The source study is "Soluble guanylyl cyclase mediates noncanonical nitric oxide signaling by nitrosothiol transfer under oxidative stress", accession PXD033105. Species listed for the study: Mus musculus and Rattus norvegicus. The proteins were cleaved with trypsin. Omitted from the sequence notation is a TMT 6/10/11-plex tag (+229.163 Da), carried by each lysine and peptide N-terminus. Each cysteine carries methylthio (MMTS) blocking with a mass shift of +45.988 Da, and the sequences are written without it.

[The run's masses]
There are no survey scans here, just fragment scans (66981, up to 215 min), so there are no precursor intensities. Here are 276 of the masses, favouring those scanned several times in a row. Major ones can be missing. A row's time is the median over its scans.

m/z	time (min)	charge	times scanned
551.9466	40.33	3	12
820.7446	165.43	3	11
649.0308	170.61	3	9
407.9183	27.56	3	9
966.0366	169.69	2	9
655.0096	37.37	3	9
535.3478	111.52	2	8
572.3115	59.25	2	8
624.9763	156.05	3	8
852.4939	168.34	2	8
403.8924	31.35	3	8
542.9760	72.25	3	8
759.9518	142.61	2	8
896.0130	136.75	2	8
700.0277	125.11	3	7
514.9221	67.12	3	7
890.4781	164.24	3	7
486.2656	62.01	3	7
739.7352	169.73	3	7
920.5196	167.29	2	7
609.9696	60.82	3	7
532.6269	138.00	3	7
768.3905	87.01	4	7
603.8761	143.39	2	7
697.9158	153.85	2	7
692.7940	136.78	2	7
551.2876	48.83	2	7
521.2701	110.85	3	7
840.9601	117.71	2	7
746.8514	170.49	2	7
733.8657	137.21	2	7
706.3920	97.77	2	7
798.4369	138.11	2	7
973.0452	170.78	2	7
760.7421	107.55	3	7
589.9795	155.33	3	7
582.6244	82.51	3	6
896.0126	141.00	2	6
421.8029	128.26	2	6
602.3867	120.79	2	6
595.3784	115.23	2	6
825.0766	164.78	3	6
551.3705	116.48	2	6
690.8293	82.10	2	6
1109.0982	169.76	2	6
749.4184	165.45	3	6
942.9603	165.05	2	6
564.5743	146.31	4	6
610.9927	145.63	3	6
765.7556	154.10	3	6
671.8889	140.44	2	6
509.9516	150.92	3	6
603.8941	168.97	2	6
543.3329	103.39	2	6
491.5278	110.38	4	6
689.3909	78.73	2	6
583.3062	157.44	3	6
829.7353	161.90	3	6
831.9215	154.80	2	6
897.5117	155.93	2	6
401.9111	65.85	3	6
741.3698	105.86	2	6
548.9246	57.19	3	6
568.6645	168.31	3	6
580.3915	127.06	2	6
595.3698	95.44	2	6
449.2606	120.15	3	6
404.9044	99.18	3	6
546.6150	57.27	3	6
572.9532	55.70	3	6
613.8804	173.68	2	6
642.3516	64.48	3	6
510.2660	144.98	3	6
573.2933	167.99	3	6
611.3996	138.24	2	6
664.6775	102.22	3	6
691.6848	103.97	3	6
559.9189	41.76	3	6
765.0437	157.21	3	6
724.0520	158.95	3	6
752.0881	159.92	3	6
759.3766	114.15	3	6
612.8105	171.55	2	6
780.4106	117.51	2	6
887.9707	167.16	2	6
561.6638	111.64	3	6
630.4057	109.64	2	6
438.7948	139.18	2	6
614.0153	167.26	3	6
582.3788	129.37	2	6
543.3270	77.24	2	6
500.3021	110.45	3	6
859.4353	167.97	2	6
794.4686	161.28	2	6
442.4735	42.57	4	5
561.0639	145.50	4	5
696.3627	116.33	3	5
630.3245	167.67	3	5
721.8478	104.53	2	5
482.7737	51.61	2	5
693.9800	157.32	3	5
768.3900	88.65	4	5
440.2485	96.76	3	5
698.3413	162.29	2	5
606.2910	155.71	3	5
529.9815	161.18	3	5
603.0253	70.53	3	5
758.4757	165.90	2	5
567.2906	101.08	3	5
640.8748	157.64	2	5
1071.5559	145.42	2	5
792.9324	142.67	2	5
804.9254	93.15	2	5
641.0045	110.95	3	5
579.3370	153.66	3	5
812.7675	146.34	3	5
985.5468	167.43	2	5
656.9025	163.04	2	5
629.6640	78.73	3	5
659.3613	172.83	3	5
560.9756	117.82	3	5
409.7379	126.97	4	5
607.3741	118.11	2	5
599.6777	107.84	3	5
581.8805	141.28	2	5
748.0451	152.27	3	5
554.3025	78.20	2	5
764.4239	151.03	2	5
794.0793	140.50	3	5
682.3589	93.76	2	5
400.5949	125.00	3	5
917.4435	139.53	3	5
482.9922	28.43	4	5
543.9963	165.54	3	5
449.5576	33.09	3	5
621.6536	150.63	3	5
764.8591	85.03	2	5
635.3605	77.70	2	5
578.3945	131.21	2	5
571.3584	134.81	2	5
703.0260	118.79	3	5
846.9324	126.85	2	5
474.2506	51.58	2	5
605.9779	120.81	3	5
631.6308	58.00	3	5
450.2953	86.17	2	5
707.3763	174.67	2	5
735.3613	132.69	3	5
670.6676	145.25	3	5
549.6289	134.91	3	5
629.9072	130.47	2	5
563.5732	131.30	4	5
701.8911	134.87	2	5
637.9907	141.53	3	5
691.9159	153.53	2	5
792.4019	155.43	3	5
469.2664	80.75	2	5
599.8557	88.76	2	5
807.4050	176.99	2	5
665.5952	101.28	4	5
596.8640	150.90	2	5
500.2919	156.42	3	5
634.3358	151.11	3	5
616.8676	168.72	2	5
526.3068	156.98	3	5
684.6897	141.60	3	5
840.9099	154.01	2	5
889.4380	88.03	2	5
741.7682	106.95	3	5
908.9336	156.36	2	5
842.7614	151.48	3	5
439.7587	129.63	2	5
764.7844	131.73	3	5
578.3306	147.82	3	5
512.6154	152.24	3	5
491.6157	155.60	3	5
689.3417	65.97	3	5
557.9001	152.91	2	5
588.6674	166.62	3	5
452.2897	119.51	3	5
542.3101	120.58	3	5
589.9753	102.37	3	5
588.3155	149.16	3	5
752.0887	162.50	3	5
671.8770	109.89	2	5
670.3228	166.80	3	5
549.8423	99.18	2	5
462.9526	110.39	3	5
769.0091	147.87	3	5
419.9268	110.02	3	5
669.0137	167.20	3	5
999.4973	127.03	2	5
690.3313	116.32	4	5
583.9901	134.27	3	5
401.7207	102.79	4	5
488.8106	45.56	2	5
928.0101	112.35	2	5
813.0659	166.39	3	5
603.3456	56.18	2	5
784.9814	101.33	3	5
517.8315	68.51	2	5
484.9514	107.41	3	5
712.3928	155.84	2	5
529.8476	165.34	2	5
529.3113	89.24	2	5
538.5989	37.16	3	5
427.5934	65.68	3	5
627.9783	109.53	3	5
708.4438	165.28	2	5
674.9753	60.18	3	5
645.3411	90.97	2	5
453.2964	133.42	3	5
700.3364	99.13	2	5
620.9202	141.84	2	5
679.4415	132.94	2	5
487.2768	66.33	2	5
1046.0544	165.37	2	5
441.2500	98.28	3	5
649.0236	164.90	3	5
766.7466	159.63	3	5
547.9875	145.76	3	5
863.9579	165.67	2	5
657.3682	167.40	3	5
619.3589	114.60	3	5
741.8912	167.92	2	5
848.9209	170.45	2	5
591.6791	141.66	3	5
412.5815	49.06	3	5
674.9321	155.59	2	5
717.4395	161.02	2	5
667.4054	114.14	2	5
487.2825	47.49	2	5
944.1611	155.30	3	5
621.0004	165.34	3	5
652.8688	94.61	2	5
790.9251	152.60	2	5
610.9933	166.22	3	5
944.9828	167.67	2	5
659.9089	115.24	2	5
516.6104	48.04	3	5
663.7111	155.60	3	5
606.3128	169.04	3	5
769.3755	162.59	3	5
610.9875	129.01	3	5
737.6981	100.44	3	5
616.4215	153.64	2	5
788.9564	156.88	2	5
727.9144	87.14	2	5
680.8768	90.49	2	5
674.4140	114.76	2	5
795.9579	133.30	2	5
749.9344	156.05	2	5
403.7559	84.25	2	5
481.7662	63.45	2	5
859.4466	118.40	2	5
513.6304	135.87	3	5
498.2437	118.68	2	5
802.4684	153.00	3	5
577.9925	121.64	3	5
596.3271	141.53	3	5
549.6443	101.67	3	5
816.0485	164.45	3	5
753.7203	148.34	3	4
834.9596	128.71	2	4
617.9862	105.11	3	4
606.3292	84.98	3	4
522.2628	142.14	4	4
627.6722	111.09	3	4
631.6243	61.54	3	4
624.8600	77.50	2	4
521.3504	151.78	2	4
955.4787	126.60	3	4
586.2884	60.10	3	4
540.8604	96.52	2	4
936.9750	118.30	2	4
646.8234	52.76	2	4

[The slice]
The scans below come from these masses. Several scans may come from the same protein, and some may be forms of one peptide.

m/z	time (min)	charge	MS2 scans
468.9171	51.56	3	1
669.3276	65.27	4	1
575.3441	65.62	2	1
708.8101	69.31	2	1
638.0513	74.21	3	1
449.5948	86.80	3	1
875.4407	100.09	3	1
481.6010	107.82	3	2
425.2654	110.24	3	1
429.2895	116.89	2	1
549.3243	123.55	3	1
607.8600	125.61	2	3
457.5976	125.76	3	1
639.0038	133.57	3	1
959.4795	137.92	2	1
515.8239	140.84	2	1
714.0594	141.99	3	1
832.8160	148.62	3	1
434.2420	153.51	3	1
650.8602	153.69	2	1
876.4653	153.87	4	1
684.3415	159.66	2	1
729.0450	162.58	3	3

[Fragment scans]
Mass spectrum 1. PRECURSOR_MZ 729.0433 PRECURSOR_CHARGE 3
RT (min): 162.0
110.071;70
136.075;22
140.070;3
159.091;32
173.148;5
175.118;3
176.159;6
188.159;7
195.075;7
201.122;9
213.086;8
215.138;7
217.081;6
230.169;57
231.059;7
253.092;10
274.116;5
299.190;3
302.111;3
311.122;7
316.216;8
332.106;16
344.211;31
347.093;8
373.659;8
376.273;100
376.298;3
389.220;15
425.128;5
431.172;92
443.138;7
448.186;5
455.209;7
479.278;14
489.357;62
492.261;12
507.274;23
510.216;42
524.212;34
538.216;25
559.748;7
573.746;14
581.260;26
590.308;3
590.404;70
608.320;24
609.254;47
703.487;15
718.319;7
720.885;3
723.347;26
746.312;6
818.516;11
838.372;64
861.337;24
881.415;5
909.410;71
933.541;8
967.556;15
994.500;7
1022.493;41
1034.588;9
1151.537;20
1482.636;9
Matched peaks: y(1) +K 376.27, y(2) +I 489.36, y(3) +T 590.40, y(4) +L 703.49, y(5) +D 818.52, y(6) +D 933.54, y(7) +T 1034.59, b(1) +N 344.21, b(2) +Y 507.27, b(3) +T 608.32, b(4) +D 723.35, b(5) +D 838.37, b(6) +A 909.41, b(7) +I 1022.49, b(8) +E 1151.54, b(11) +TDD 1482.64, b(3)-H2O 590.31, a(1) 316.22, a(2) 479.28, a(6) 881.42, a(7) 994.50, LT internal 215.14, TD internal 217.08, DD internal 231.06, TDD internal 332.11, immonium Y 136.08, whole tag 230.17
Likeliest peptide: NYTDDAIETDDLTIK
Chance of being right: 0.99
Close rivals: -
From: Proteasome subunit alpha type-7 (Psma7, P48004, Rattus norvegicus)

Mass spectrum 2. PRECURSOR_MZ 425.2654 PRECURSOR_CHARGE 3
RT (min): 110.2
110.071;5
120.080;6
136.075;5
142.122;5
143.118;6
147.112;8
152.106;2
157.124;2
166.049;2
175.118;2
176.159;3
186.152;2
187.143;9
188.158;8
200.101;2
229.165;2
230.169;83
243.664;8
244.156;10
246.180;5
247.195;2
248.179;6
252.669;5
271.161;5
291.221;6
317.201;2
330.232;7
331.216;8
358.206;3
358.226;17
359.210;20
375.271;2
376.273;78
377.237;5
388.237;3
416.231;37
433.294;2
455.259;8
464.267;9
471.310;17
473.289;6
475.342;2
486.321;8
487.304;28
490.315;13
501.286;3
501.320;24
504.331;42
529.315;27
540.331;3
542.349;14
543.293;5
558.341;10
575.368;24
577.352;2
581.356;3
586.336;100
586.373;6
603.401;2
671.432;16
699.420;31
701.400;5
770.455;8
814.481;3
Matched peaks: y(1) +K 376.27, y(2) +Q 504.33, y(2)^2 252.67, y(3) +A 575.37, b(1) +E 359.21, b(2) +G 416.23, b(3) +L 529.32, b(4) +G 586.34, b(5) +L 699.42, b(6) +A 770.46, y(2)-H2O 486.32, y(2)-NH3 487.30, y(2)-NH3^2 244.16, y(3)-NH3 558.34, a(1) 331.22, a(2) 388.24, a(3) 501.32, AQ internal 200.10, whole tag 230.17
Likeliest peptide: EGLGLAQK
Chance of being right: 0.99
Close rivals: -
From: CCR4-NOT transcription complex subunit 3 (Cnot3, Q8K0V4, Mus musculus)

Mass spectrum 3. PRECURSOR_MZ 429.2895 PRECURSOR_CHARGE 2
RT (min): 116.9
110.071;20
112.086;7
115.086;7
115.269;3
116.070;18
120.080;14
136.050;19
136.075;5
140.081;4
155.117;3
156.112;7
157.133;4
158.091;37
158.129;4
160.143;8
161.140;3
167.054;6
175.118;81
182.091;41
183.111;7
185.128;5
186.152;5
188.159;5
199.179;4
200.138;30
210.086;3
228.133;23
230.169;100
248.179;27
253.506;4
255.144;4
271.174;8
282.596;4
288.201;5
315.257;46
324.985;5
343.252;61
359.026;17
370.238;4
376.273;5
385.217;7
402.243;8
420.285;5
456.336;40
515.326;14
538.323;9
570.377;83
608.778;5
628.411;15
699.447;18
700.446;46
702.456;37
Matched peaks: none made
Likeliest peptide: unidentified

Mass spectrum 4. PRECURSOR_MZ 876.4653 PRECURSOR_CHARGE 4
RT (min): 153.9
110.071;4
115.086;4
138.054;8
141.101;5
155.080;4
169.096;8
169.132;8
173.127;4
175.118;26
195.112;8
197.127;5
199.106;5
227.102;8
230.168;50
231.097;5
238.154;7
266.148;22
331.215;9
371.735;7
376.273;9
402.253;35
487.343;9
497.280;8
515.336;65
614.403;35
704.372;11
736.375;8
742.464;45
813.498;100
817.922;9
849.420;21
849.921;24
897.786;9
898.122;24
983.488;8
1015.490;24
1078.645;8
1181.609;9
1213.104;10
Matched peaks: y(1) +R 175.12, y(5) 497.28, y(14)^2 736.38, y(16)^2 +PE 849.42, y(23)^2 1213.10, b(1) +T 331.22, b(2) +A 402.25, b(3) +L 515.34, b(4) +V 614.40, b(5) +Q 742.46, b(6) +A 813.50, b(9) +PPA 1078.65, y(14)-CH4SO^2 704.37, a(3) 487.34, AP-CO internal 141.10, PG internal 155.08, AP internal 169.10, PV-CO internal 169.13, PP internal 195.11, PV internal 197.13, TP internal 199.11, PE internal 227.10, TE internal 231.10, APP internal 266.15, whole tag 230.17, y(16)^2 13C 849.92
Likeliest peptide: TALVQAPPAPVTVTETPEPAM[+15.9949]PSGVYRPPGAR
Chance of being right: 0.90
Close rivals: -
From: Protein CDV3 homolog (Cdv3, Q5XIM5, Rattus norvegicus)

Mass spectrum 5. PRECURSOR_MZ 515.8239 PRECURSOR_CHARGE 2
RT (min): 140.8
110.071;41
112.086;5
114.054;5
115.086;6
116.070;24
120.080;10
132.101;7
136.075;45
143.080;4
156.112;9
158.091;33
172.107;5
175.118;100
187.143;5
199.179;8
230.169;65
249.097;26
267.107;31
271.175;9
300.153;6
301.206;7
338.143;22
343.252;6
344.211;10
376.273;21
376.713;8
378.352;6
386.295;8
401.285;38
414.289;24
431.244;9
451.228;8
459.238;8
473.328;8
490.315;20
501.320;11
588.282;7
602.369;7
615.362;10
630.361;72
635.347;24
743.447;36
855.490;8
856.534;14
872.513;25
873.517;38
Matched peaks: y(1) +R 175.12, y(3) +IL 401.29, b(1) +L 343.25, b(2) +A 414.29, b(3) +S 501.32, b(4) +E 630.36, b(5) +I 743.45, b(6) +L 856.53, y(1)-NH3 158.09, y(2)-NH3 271.18, a(2) 386.30, a(3) 473.33, a(4) 602.37, immonium R-NH3 112.09, whole tag 230.17
Likeliest peptide: LASEILR
Chance of being right: 0.20
Close rivals: IASEIIR - 0.20; IASEILR - 0.20; LSAEILR - 0.05
From: Ras-specific guanine nucleotide-releasing factor 1 (Rasgrf1, P28818, Rattus norvegicus) (or a close relative), if the peptide is right

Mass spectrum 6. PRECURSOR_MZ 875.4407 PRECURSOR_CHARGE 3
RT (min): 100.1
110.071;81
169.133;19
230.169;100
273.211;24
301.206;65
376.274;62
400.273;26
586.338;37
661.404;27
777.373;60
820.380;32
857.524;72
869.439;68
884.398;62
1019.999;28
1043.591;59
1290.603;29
Matched peaks: y(1) +K 376.27, y(4) +AVD 661.40, y(6) +PV 857.52, y(8) +GE 1043.59, y(18)^2 1020.00, b(1) +A 301.21, b(2) +V 400.27, b(4) +AD 586.34, b(11) 1290.60, b(16)^2 884.40, a(1) 273.21, precursor-H2O^3 869.44, immonium H 110.07, whole tag 230.17
Likeliest peptide: AVADTSSEDQGPGHGEPVAVDK
Chance of being right: 0.90
Close rivals: -
From: Zinc fingers and homeoboxes protein 3 (Zhx3, Q80Z36, Rattus norvegicus)

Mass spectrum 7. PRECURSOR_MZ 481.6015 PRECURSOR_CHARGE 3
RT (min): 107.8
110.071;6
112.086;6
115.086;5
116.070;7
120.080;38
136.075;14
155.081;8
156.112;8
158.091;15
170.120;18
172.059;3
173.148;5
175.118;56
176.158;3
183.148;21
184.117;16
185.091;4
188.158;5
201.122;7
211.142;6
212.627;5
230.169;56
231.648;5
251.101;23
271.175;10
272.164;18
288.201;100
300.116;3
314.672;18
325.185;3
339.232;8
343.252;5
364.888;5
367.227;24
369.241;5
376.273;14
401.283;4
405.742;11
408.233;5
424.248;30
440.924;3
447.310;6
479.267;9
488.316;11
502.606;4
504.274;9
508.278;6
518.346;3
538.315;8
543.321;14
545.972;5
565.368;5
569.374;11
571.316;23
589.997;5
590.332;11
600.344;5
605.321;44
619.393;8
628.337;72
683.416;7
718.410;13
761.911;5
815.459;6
Matched peaks: y(1) +R 175.12, y(2) +I 288.20, y(4) +TD 504.27, y(5) +T 605.32, y(6) +I 718.41, y(7) +P 815.46, y(7)^2 408.23, b(1) +H 367.23, b(1)^2 184.12, b(2) +G 424.25, b(2)^2 212.63, b(3) +F 571.32, b(4) +G 628.34, b(4)^2 314.67, y(1)-NH3 158.09, y(2)-NH3 271.18, a(1) 339.23, a(3) 543.32, a(4) 600.34, GP internal 155.08, PI-CO internal 183.15, PI internal 211.14, immonium H 110.07, immonium R-NH3 112.09, immonium F 120.08, whole tag 230.17
Likeliest peptide: HGFGPITTDIR
Chance of being right: 0.99
Close rivals: -
From: Mitochondrial peptide methionine sulfoxide reductase (Msra, Q923M1, Rattus norvegicus)

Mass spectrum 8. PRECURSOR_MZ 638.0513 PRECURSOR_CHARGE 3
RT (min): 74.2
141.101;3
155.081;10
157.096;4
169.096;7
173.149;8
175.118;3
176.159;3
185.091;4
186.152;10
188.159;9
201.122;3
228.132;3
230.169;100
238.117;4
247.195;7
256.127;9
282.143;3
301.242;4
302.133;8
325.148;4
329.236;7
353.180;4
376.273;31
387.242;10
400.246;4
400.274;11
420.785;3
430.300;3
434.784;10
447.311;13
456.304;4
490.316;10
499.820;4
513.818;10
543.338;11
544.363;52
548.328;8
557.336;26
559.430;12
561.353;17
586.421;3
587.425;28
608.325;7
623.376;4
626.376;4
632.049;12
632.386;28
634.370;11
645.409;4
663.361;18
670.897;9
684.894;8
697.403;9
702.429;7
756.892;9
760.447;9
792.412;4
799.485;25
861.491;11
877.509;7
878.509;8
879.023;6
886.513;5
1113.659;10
Matched peaks: y(1) +K 376.27, y(2) +A 447.31, y(3) +P 544.36, y(4) +T 645.41, y(5) +G 702.43, y(6) +P 799.49, y(6)^2 400.25, y(7) +S 886.51, y(12)^2 663.36, b(1) +K 587.43, b(4)^2 +PPS 434.78, b(6)^2 +AS 513.82, b(7) +S 1113.66, b(7)^2 557.34, b(9)^2 +PG 634.37, b(10)^2 +T 684.89, b(7)-H2O^2 548.33, a(1) 559.43, precursor-H2O^3 632.05, PA-CO internal 141.10, PG internal 155.08, PS-CO internal 157.10, PA internal 169.10, PS internal 185.09, PSA-H2O internal 238.12, PSA internal 256.13, PPS internal 282.14, PPSA internal 353.18, whole tag 230.17
Likeliest peptide: KPPSASSPGTPAK
Chance of being right: 0.99
Close rivals: -
From: Golgi reassembly-stacking protein 1 (Gorasp1, O35254, Rattus norvegicus)

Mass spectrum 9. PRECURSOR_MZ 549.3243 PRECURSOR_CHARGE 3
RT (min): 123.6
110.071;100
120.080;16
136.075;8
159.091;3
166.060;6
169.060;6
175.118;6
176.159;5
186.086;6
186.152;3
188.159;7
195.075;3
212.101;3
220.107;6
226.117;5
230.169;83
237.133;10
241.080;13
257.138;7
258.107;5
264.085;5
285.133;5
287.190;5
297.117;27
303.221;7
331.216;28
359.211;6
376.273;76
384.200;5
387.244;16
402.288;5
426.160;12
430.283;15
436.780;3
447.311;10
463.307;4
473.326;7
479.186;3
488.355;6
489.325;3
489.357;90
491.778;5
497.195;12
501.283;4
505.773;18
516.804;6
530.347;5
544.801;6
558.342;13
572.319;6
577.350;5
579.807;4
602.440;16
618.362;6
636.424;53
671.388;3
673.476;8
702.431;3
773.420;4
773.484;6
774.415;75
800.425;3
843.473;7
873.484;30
Matched peaks: y(1) +K 376.27, y(2) +L 489.36, y(3) +F 636.42, y(4) +H 773.48, y(4)^2 387.24, y(5)^2 +V 436.78, b(1) +T 331.22, b(2) +V 430.28, b(3) +Q 558.34, b(5) +TD 774.42, b(6) +V 873.48, b(7)^2 +H 505.77, a(1) 303.22, a(2) 402.29, a(3) 530.35, VH internal 237.13, HF-CO internal 257.14, HF internal 285.13, VHF internal 384.20, immonium H 110.07, immonium F 120.08, whole tag 230.17
Likeliest peptide: TVQTDVHFLK
Chance of being right: 0.99
Close rivals: -
From: Integrin alpha-6 (Itga6, Q61739, Mus musculus)

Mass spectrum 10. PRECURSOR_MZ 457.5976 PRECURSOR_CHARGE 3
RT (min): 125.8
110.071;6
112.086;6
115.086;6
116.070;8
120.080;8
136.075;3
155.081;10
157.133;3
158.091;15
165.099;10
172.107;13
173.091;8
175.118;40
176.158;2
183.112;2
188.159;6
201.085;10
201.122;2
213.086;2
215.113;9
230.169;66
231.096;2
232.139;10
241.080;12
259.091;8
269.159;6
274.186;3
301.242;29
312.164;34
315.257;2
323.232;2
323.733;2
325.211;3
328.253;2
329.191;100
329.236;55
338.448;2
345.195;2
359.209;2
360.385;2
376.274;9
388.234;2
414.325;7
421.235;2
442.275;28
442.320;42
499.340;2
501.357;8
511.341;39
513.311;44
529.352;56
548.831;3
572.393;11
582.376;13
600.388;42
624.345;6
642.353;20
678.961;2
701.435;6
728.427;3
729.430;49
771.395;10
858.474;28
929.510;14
Matched peaks: y(1) +R 175.12, y(2) +G 232.14, y(3) +P 329.19, y(3)^2 165.10, y(4) +L 442.28, y(5) +A 513.31, y(6) +E 642.35, y(7) +E 771.40, b(1) +V 329.24, b(2) +I 442.32, b(3) +S 529.35, b(4) +A 600.39, b(5) +E 729.43, b(6) +E 858.47, b(7) +A 929.51, y(1)-NH3 158.09, y(2)-NH3 215.11, y(3)-NH3 312.16, y(6)-H2O 624.35, b(3)-H2O 511.34, b(4)-H2O 582.38, a(1) 301.24, a(2) 414.33, a(3) 501.36, a(4) 572.39, a(5) 701.44, PG internal 155.08, AE-CO internal 173.09, IS-H2O internal 183.11, AE internal 201.09, IS internal 201.12, EE-CO internal 231.10, EE-H2O internal 241.08, EE internal 259.09, immonium R-NH3 112.09, whole tag 230.17
Likeliest peptide: VISAEEALPGR
Chance of being right: 0.99
Close rivals: -
From: Mitochondrial peptide methionine sulfoxide reductase (Msra, Q923M1, Rattus norvegicus)

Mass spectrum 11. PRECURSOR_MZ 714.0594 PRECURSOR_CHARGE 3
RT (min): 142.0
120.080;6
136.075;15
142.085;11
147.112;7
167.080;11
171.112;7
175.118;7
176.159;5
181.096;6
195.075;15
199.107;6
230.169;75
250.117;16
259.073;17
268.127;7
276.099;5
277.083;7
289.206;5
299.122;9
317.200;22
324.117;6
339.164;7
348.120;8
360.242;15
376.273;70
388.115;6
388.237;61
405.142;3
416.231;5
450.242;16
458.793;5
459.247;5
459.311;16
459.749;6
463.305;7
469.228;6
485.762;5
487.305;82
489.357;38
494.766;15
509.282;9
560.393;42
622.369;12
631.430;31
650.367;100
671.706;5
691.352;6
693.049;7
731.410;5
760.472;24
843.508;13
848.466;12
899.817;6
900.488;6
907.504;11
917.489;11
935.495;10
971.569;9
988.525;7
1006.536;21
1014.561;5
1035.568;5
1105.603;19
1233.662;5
Matched peaks: y(1) +K 376.27, y(2) +L 489.36, y(3) +A 560.39, y(4) +A 631.43, y(5) +E 760.47, y(6) +M[+15.9949] 907.50, y(7) +Q 1035.57, b(1) +S 317.20, b(2) +A 388.24, b(3) +V 487.31, b(4) +Y 650.37, b(6) +PT 848.47, b(7) +S 935.50, b(8) +A 1006.54, b(9) +V 1105.60, b(10) +Q 1233.66, y(6)-CH4SO 843.51, y(7)-CH4SO 971.57, y(7)-H2O^2 509.28, b(7)-H2O 917.49, b(8)-H2O 988.53, a(1) 289.21, a(2) 360.24, a(3) 459.31, a(4) 622.37, AV internal 171.11, PT-H2O internal 181.10, PT internal 199.11, M[+15.9949]E-H2O internal 259.07, QM[+15.9949] internal 276.10, M[+15.9949]E internal 277.08, M[+15.9949]EA internal 348.12, QM[+15.9949]E internal 405.14, immonium Y 136.08, whole tag 230.17
Likeliest peptide: SAVYPTSAVQM[+15.9949]EAALK
Chance of being right: 0.99
Close rivals: -
From: Mitochondrial peptide methionine sulfoxide reductase (Msra, Q923M1, Rattus norvegicus)

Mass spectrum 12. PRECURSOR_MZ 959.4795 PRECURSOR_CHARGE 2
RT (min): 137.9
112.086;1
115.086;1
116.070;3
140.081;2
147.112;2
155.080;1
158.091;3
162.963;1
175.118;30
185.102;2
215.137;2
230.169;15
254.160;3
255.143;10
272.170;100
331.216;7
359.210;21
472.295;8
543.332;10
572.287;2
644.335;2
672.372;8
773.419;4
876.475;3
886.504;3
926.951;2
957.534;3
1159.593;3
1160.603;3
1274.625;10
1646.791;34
Matched peaks: y(1) +R 175.12, y(2) +P 272.17, y(6) 644.34, b(1) +E 359.21, b(2) +L 472.30, b(3) +A 543.33, b(4) +E 672.37, b(5) +T 773.42, b(6) +I 886.50, b(7) +A 957.53, b(9) +SD 1159.59, b(10) +D 1274.63, b(14) 1646.79, y(1)-NH3 158.09, y(2)-H2O 254.16, y(2)-NH3 255.14, a(1) 331.22, TI internal 215.14, immonium R-NH3 112.09, whole tag 230.17, b(9) 13C 1160.60
Likeliest peptide: ELAETIASDDGTVDPR
Chance of being right: 0.99
Close rivals: -
From: Clustered mitochondria protein homolog (Cluh, Q5SW19, Mus musculus)

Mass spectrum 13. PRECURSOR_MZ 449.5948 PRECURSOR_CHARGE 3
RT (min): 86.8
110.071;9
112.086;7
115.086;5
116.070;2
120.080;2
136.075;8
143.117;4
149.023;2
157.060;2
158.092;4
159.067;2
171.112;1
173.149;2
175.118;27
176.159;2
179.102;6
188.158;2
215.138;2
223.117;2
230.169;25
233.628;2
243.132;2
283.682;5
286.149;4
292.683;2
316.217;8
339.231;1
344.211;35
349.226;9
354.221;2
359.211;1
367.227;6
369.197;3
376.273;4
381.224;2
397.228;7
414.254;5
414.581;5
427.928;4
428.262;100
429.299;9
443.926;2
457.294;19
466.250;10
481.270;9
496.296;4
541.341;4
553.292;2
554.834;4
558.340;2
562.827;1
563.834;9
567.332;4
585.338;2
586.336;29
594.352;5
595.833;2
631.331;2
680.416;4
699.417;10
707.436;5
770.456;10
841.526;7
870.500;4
Matched peaks: y(1) +R 175.12, y(6)^2 381.22, b(1) +N 344.21, b(2) +I 457.29, b(3) +E 586.34, b(4) +L 699.42, b(5) +A 770.46, y(1)-NH3 158.09, y(3)-CH4SO 414.25, y(5)-NH3 631.33, y(6)-CH4SO^2 349.23, a(1) 316.22, a(2) 429.30, a(3) 558.34, precursor-CH4SO^3 428.26, immonium R-NH3 112.09, whole tag 230.17
Likeliest peptide: NIELAVM[+15.9949]RR
Chance of being right: 0.99
Close rivals: -
From: Proteasome subunit alpha type-7 (Psma7, P48004, Rattus norvegicus)

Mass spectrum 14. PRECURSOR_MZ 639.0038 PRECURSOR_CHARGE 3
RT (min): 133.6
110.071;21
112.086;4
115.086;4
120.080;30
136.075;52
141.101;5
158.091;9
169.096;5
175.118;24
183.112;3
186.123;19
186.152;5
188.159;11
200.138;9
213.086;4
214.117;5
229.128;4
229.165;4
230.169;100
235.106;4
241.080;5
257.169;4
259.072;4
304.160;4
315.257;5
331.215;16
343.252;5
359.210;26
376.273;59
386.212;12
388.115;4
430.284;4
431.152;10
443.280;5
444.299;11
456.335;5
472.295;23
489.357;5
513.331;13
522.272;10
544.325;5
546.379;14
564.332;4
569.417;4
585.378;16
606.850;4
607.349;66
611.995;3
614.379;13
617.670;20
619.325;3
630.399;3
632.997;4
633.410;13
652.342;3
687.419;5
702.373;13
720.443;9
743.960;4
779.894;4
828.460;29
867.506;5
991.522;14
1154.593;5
Matched peaks: y(1) +K 376.27, y(2) +H 513.33, y(2)^2 257.17, y(3) +T 614.38, b(1) +E 359.21, b(2) +L 472.30, b(3) +L 585.38, b(5) +QD 828.46, b(6) +Y 991.52, b(7) +Y 1154.59, a(1) 331.22, a(2) 444.30, precursor-CH4SO^3 617.67, precursor-H2O^3 633.00, immonium H 110.07, immonium Y 136.08, whole tag 230.17
Likeliest peptide: ELLQDYYM[+15.9949]THK
Chance of being right: 0.99
Close rivals: -
From: Zinc fingers and homeoboxes protein 3 (Zhx3, Q80Z36, Rattus norvegicus)

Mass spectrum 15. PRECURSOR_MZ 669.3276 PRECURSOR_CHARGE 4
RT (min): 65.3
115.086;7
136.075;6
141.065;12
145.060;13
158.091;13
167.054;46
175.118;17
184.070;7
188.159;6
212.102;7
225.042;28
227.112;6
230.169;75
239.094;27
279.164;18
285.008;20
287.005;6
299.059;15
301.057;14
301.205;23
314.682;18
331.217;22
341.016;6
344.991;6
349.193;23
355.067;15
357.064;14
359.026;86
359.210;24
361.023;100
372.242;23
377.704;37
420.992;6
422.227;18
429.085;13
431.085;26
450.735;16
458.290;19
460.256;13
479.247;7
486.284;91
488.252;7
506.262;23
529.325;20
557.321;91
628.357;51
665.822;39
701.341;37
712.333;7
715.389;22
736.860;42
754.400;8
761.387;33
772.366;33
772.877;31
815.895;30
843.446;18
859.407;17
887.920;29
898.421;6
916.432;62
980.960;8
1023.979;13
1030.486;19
Matched peaks: y(1) +R 175.12, y(9) 761.39, y(12) +PGD 1030.49, y(15)^2 +GSR 665.82, y(16)^2 +A 701.34, y(17)^2 +A 736.86, y(19)^2 +SA 815.90, y(20)^2 +S 859.41, y(21)^2 +G 887.92, y(22)^2 +G 916.43, y(25)^2 +SGA 1023.98, b(1) +A 301.21, b(2) +A 372.24, b(3) +N 486.28, b(4) +A 557.32, b(5) +A 628.36, b(6) +S 715.39, b(8) +GA 843.45, y(1)-NH3 158.09, b(7)-H2O 754.40, a(3) 458.29, a(4) 529.33, SG internal 145.06, whole tag 230.17
Likeliest peptide: AANAASGAGGSSAAAGSRPGDGGSLGSGAR
Chance of being right: 0.99
Close rivals: -
From: Protein CDV3 homolog (Cdv3, Q5XIM5, Rattus norvegicus)

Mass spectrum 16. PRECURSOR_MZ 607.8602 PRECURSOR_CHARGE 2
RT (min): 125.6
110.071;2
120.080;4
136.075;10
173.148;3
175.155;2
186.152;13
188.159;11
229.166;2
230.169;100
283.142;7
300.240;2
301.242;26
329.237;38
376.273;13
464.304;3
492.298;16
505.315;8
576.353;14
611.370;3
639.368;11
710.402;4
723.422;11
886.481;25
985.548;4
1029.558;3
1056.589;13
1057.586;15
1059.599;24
Matched peaks: none made
Likeliest peptide: unassigned

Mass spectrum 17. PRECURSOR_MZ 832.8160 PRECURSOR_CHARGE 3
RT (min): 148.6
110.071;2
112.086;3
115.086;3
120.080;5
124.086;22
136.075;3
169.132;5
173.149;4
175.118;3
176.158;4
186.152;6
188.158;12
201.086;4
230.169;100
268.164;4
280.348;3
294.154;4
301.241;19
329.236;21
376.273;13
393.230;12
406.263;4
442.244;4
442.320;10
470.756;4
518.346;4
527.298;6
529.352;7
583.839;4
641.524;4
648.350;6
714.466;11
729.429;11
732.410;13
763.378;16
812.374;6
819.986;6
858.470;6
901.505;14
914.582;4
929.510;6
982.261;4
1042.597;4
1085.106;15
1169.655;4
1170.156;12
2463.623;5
Against scan 10, this peptide measures about 1125.66 Da heavier. Shared peaks include that scan's b(1), b(2), b(3), b(5), b(6) and b(7).
Matched peaks: y(1) +K 376.27, y(3) +AA 518.35, y(5) +PV 714.47, y(7) +SI 914.58, y(14)^2 819.99, b(1) +V 329.24, b(2) +I 442.32, b(3) +S 529.35, b(5) +AE 729.43, b(6) +E 858.47, b(7) +A 929.51, b(8) +L 1042.60, a(1) 301.24, LPG internal 268.16, immonium R-NH3 112.09, whole tag 230.17
Likeliest peptide: VISAEEALPGRTESIPVAAK
Chance of being right: 0.99
Close rivals: -
From: Mitochondrial peptide methionine sulfoxide reductase (Msra, Q923M1, Rattus norvegicus)

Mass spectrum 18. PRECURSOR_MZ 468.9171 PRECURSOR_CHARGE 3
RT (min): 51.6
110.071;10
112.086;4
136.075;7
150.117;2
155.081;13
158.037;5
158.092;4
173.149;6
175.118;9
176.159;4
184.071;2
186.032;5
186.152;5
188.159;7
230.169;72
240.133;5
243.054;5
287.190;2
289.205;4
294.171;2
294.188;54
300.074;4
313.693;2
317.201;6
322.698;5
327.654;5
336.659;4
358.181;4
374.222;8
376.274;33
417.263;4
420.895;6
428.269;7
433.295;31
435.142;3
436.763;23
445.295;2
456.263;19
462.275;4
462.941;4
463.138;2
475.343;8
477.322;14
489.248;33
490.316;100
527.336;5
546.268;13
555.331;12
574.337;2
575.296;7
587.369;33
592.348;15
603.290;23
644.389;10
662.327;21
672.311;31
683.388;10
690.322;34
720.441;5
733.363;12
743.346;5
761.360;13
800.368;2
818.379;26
Matched peaks: y(1) +K 376.27, y(2) +G 433.30, y(3) +G 490.32, y(4) +P 587.37, y(4)^2 294.19, y(5) +G 644.39, y(5)^2 322.70, b(1) +S 317.20, b(2) +G 374.22, b(3) +D 489.25, b(4) +G 546.27, b(5) +G 603.29, b(6) +S 690.32, b(7) +A 761.36, b(8) +G 818.38, b(6)-H2O 672.31, b(7)-H2O 743.35, b(8)-H2O 800.37, a(1) 289.21, a(5) 575.30, a(6) 662.33, a(7) 733.36, GP internal 155.08, whole tag 230.17
Likeliest peptide: SGDGGSAGPGGK
Chance of being right: 0.99
Close rivals: -
From: Protein CDV3 homolog (Cdv3, Q5XIM5, Rattus norvegicus)

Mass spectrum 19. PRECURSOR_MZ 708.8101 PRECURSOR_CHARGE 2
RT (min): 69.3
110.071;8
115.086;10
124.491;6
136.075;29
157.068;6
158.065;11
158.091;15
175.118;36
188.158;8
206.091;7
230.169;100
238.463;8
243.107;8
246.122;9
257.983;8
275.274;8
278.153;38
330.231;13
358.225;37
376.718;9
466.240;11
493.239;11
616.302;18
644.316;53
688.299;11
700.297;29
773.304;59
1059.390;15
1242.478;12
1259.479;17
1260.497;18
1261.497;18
Matched peaks: y(1) +R 175.12, y(3) +QY 466.24, y(6) +CGT 773.30, y(9) +GND 1059.39, b(1) +Q 358.23, b(4) +GND 644.32, y(1)-NH3 158.09, a(1) 330.23, precursor-NH3^2 700.30, immonium Y 136.08, whole tag 230.17
Likeliest peptide: QGNDCGTQYR
Chance of being right: 0.90
Close rivals: -
From: Mitochondrial peptide methionine sulfoxide reductase (Msra, Q923M1, Rattus norvegicus)

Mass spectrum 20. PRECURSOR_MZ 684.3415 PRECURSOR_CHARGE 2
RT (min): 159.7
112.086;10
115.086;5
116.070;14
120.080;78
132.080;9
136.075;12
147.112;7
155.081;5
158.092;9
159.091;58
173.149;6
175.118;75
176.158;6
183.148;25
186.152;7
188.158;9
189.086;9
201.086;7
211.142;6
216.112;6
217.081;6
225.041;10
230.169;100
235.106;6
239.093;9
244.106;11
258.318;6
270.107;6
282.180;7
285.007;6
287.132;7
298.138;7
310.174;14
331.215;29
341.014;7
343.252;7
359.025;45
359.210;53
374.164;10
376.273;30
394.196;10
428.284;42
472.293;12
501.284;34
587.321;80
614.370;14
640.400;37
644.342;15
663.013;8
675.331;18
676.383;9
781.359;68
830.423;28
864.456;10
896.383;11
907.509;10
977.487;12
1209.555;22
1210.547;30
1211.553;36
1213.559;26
Matched peaks: y(1) +R 175.12, y(6) 781.36, y(7) +D 896.38, b(1) +E 359.21, b(2) +I 472.29, b(3) +D 587.32, b(4) +G 644.34, b(5) +W 830.42, b(6) +F 977.49, y(1)-NH3 158.09, y(2)-NH3 287.13, y(3)-NH3 374.16, a(1) 331.22, precursor-H2O^2 675.33, SE-CO internal 189.09, GW-CO internal 216.11, SE internal 217.08, FS internal 235.11, GW internal 244.11, immonium R-NH3 112.09, immonium F 120.08, immonium W 159.09, whole tag 230.17
Likeliest peptide: EIDGWFSER
Chance of being right: 0.99
Close rivals: -
From: Zinc fingers and homeoboxes protein 3 (Zhx3, Q80Z36, Rattus norvegicus)

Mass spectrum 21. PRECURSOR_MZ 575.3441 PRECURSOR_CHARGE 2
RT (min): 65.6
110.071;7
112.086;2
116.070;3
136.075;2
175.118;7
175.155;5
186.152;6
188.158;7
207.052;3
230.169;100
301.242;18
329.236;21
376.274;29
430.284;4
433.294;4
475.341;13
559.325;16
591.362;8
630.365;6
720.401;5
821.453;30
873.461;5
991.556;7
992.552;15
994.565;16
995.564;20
Matched peaks: y(1) +K 376.27, y(2) +G 433.29, y(4) +AS 591.36, y(5) +E 720.40, y(6) +T 821.45, b(1) +V 329.24, b(2) +T 430.28, b(3) +E 559.33, b(4) +A 630.37, a(1) 301.24, whole tag 230.17
Likeliest peptide: VTEASGK
Chance of being right: 0.99
Close rivals: -
From: Zinc fingers and homeoboxes protein 3 (Zhx3, Q80Z36, Rattus norvegicus)

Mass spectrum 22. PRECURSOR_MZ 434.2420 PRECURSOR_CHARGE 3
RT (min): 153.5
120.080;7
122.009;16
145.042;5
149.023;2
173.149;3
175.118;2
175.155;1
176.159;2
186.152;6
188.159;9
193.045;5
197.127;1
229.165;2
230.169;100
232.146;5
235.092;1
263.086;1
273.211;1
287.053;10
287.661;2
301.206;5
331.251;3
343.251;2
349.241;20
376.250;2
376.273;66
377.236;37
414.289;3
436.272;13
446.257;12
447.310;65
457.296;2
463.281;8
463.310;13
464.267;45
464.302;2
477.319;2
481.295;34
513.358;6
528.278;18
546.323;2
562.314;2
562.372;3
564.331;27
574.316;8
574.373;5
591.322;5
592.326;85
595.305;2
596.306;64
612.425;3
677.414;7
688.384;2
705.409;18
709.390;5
Matched peaks: y(1) +K 376.27, y(2) +A 447.31, y(3) +C 596.31, y(4) +I 709.39, b(1) +F 377.24, b(2) +S 464.27, b(3) +Q 592.33, b(4) +I 705.41, b(2)-H2O 446.26, b(3)-H2O 574.32, b(4)-NH3 688.38, a(1) 349.24, a(2) 436.27, a(3) 564.33, a(4) 677.41, IC-CO internal 235.09, IC internal 263.09, immonium F 120.08, whole tag 230.17
Likeliest peptide: FSQICAK
Chance of being right: 0.99
Close rivals: -
From: ATP synthase F(1) complex subunit epsilon, mitochondrial (Atp5f1e, P29418, Rattus norvegicus)

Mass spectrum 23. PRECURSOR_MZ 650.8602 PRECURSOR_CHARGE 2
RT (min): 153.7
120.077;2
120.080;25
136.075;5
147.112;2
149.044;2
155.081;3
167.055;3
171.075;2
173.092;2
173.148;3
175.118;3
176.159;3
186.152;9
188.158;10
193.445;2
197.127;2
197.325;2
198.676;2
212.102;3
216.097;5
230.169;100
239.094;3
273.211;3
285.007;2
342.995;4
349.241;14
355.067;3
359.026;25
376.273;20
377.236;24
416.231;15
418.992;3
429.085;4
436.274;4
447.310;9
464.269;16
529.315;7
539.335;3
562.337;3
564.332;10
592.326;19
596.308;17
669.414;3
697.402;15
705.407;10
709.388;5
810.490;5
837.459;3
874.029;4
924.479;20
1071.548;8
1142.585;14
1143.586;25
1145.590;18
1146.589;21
Same neutral mass as scan 22, at another charge and at about the same time. The peaks in common include that scan's b(1), b(2), b(3), b(4), y(1), y(2), y(3) and y(4).
Matched peaks: y(1) +K 376.27, y(2) +A 447.31, y(3) +C 596.31, y(4) +I 709.39, y(6) +SQ 924.48, b(1) +F 377.24, b(2) +S 464.27, b(3) +Q 592.33, b(4) +I 705.41, a(1) 349.24, a(2) 436.27, a(3) 564.33, immonium F 120.08, whole tag 230.17
Likeliest peptide: FSQICAK
Chance of being right: 0.99
Close rivals: -
From: ATP synthase F(1) complex subunit epsilon, mitochondrial (Atp5f1e, P29418, Rattus norvegicus)

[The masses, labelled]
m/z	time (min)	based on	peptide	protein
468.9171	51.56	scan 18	SGDGGSAGPGGK	Cdv3
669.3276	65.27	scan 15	AANAASGAGGSSAAAGSRPGDGGSLGSGAR	Cdv3
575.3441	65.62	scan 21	VTEASGK	Zhx3
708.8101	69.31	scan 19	QGNDCGTQYR	Msra
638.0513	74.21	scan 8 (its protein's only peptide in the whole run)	KPPSASSPGTPAK	Gorasp1 (rests on one peptide)
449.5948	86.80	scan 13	NIELAVM[+15.9949]RR	Psma7
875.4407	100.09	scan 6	AVADTSSEDQGPGHGEPVAVDK	Zhx3
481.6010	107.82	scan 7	HGFGPITTDIR	Msra
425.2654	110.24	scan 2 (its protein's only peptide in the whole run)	EGLGLAQK	Cnot3 (rests on one peptide)
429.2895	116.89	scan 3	unknown	-
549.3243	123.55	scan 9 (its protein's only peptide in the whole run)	TVQTDVHFLK	Itga6 (rests on one peptide)
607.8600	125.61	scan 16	unknown	-
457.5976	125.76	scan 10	VISAEEALPGR	Msra
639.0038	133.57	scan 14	ELLQDYYM[+15.9949]THK	Zhx3
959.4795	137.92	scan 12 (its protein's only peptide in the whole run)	ELAETIASDDGTVDPR	Cluh (rests on one peptide)
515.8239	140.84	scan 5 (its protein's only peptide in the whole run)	LASEILR (only a guess)	Rasgrf1 (or a close relative), if the peptide is right (rests on one peptide)
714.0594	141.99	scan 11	SAVYPTSAVQM[+15.9949]EAALK	Msra
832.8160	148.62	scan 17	VISAEEALPGRTESIPVAAK	Msra
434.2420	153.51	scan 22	FSQICAK	Atp5f1e
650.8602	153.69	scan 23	FSQICAK	Atp5f1e
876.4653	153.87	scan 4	TALVQAPPAPVTVTETPEPAM[+15.9949]PSGVYRPPGAR	Cdv3
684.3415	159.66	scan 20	EIDGWFSER	Zhx3
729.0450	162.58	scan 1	NYTDDAIETDDLTIK	Psma7

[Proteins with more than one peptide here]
- Scans 1 and 13: 2 peptides of Proteasome subunit alpha type-7 (Psma7, P48004, Rattus norvegicus). These scans cover residues 181-195 and 211-219 of its 254 residues.
- Scans 4, 15 and 18: 3 peptides of Protein CDV3 homolog (Cdv3, Q5XIM5, Rattus norvegicus). These scans cover residues 28-57, 90-101 and 167-198 of its 236 residues.
- Scans 6, 14, 20 and 21: 4 peptides of Zinc fingers and homeoboxes protein 3 (Zhx3, Q80Z36, Rattus norvegicus). These scans cover residues 648-656, 727-733, 843-853 and 888-909 of its 951 residues.
- Scans 7, 10, 11, 17 and 19: 5 peptides of Mitochondrial peptide methionine sulfoxide reductase (Msra, Q923M1, Rattus norvegicus). These scans cover residues 28-47, 147-172 and 184-194 of its 233 residues.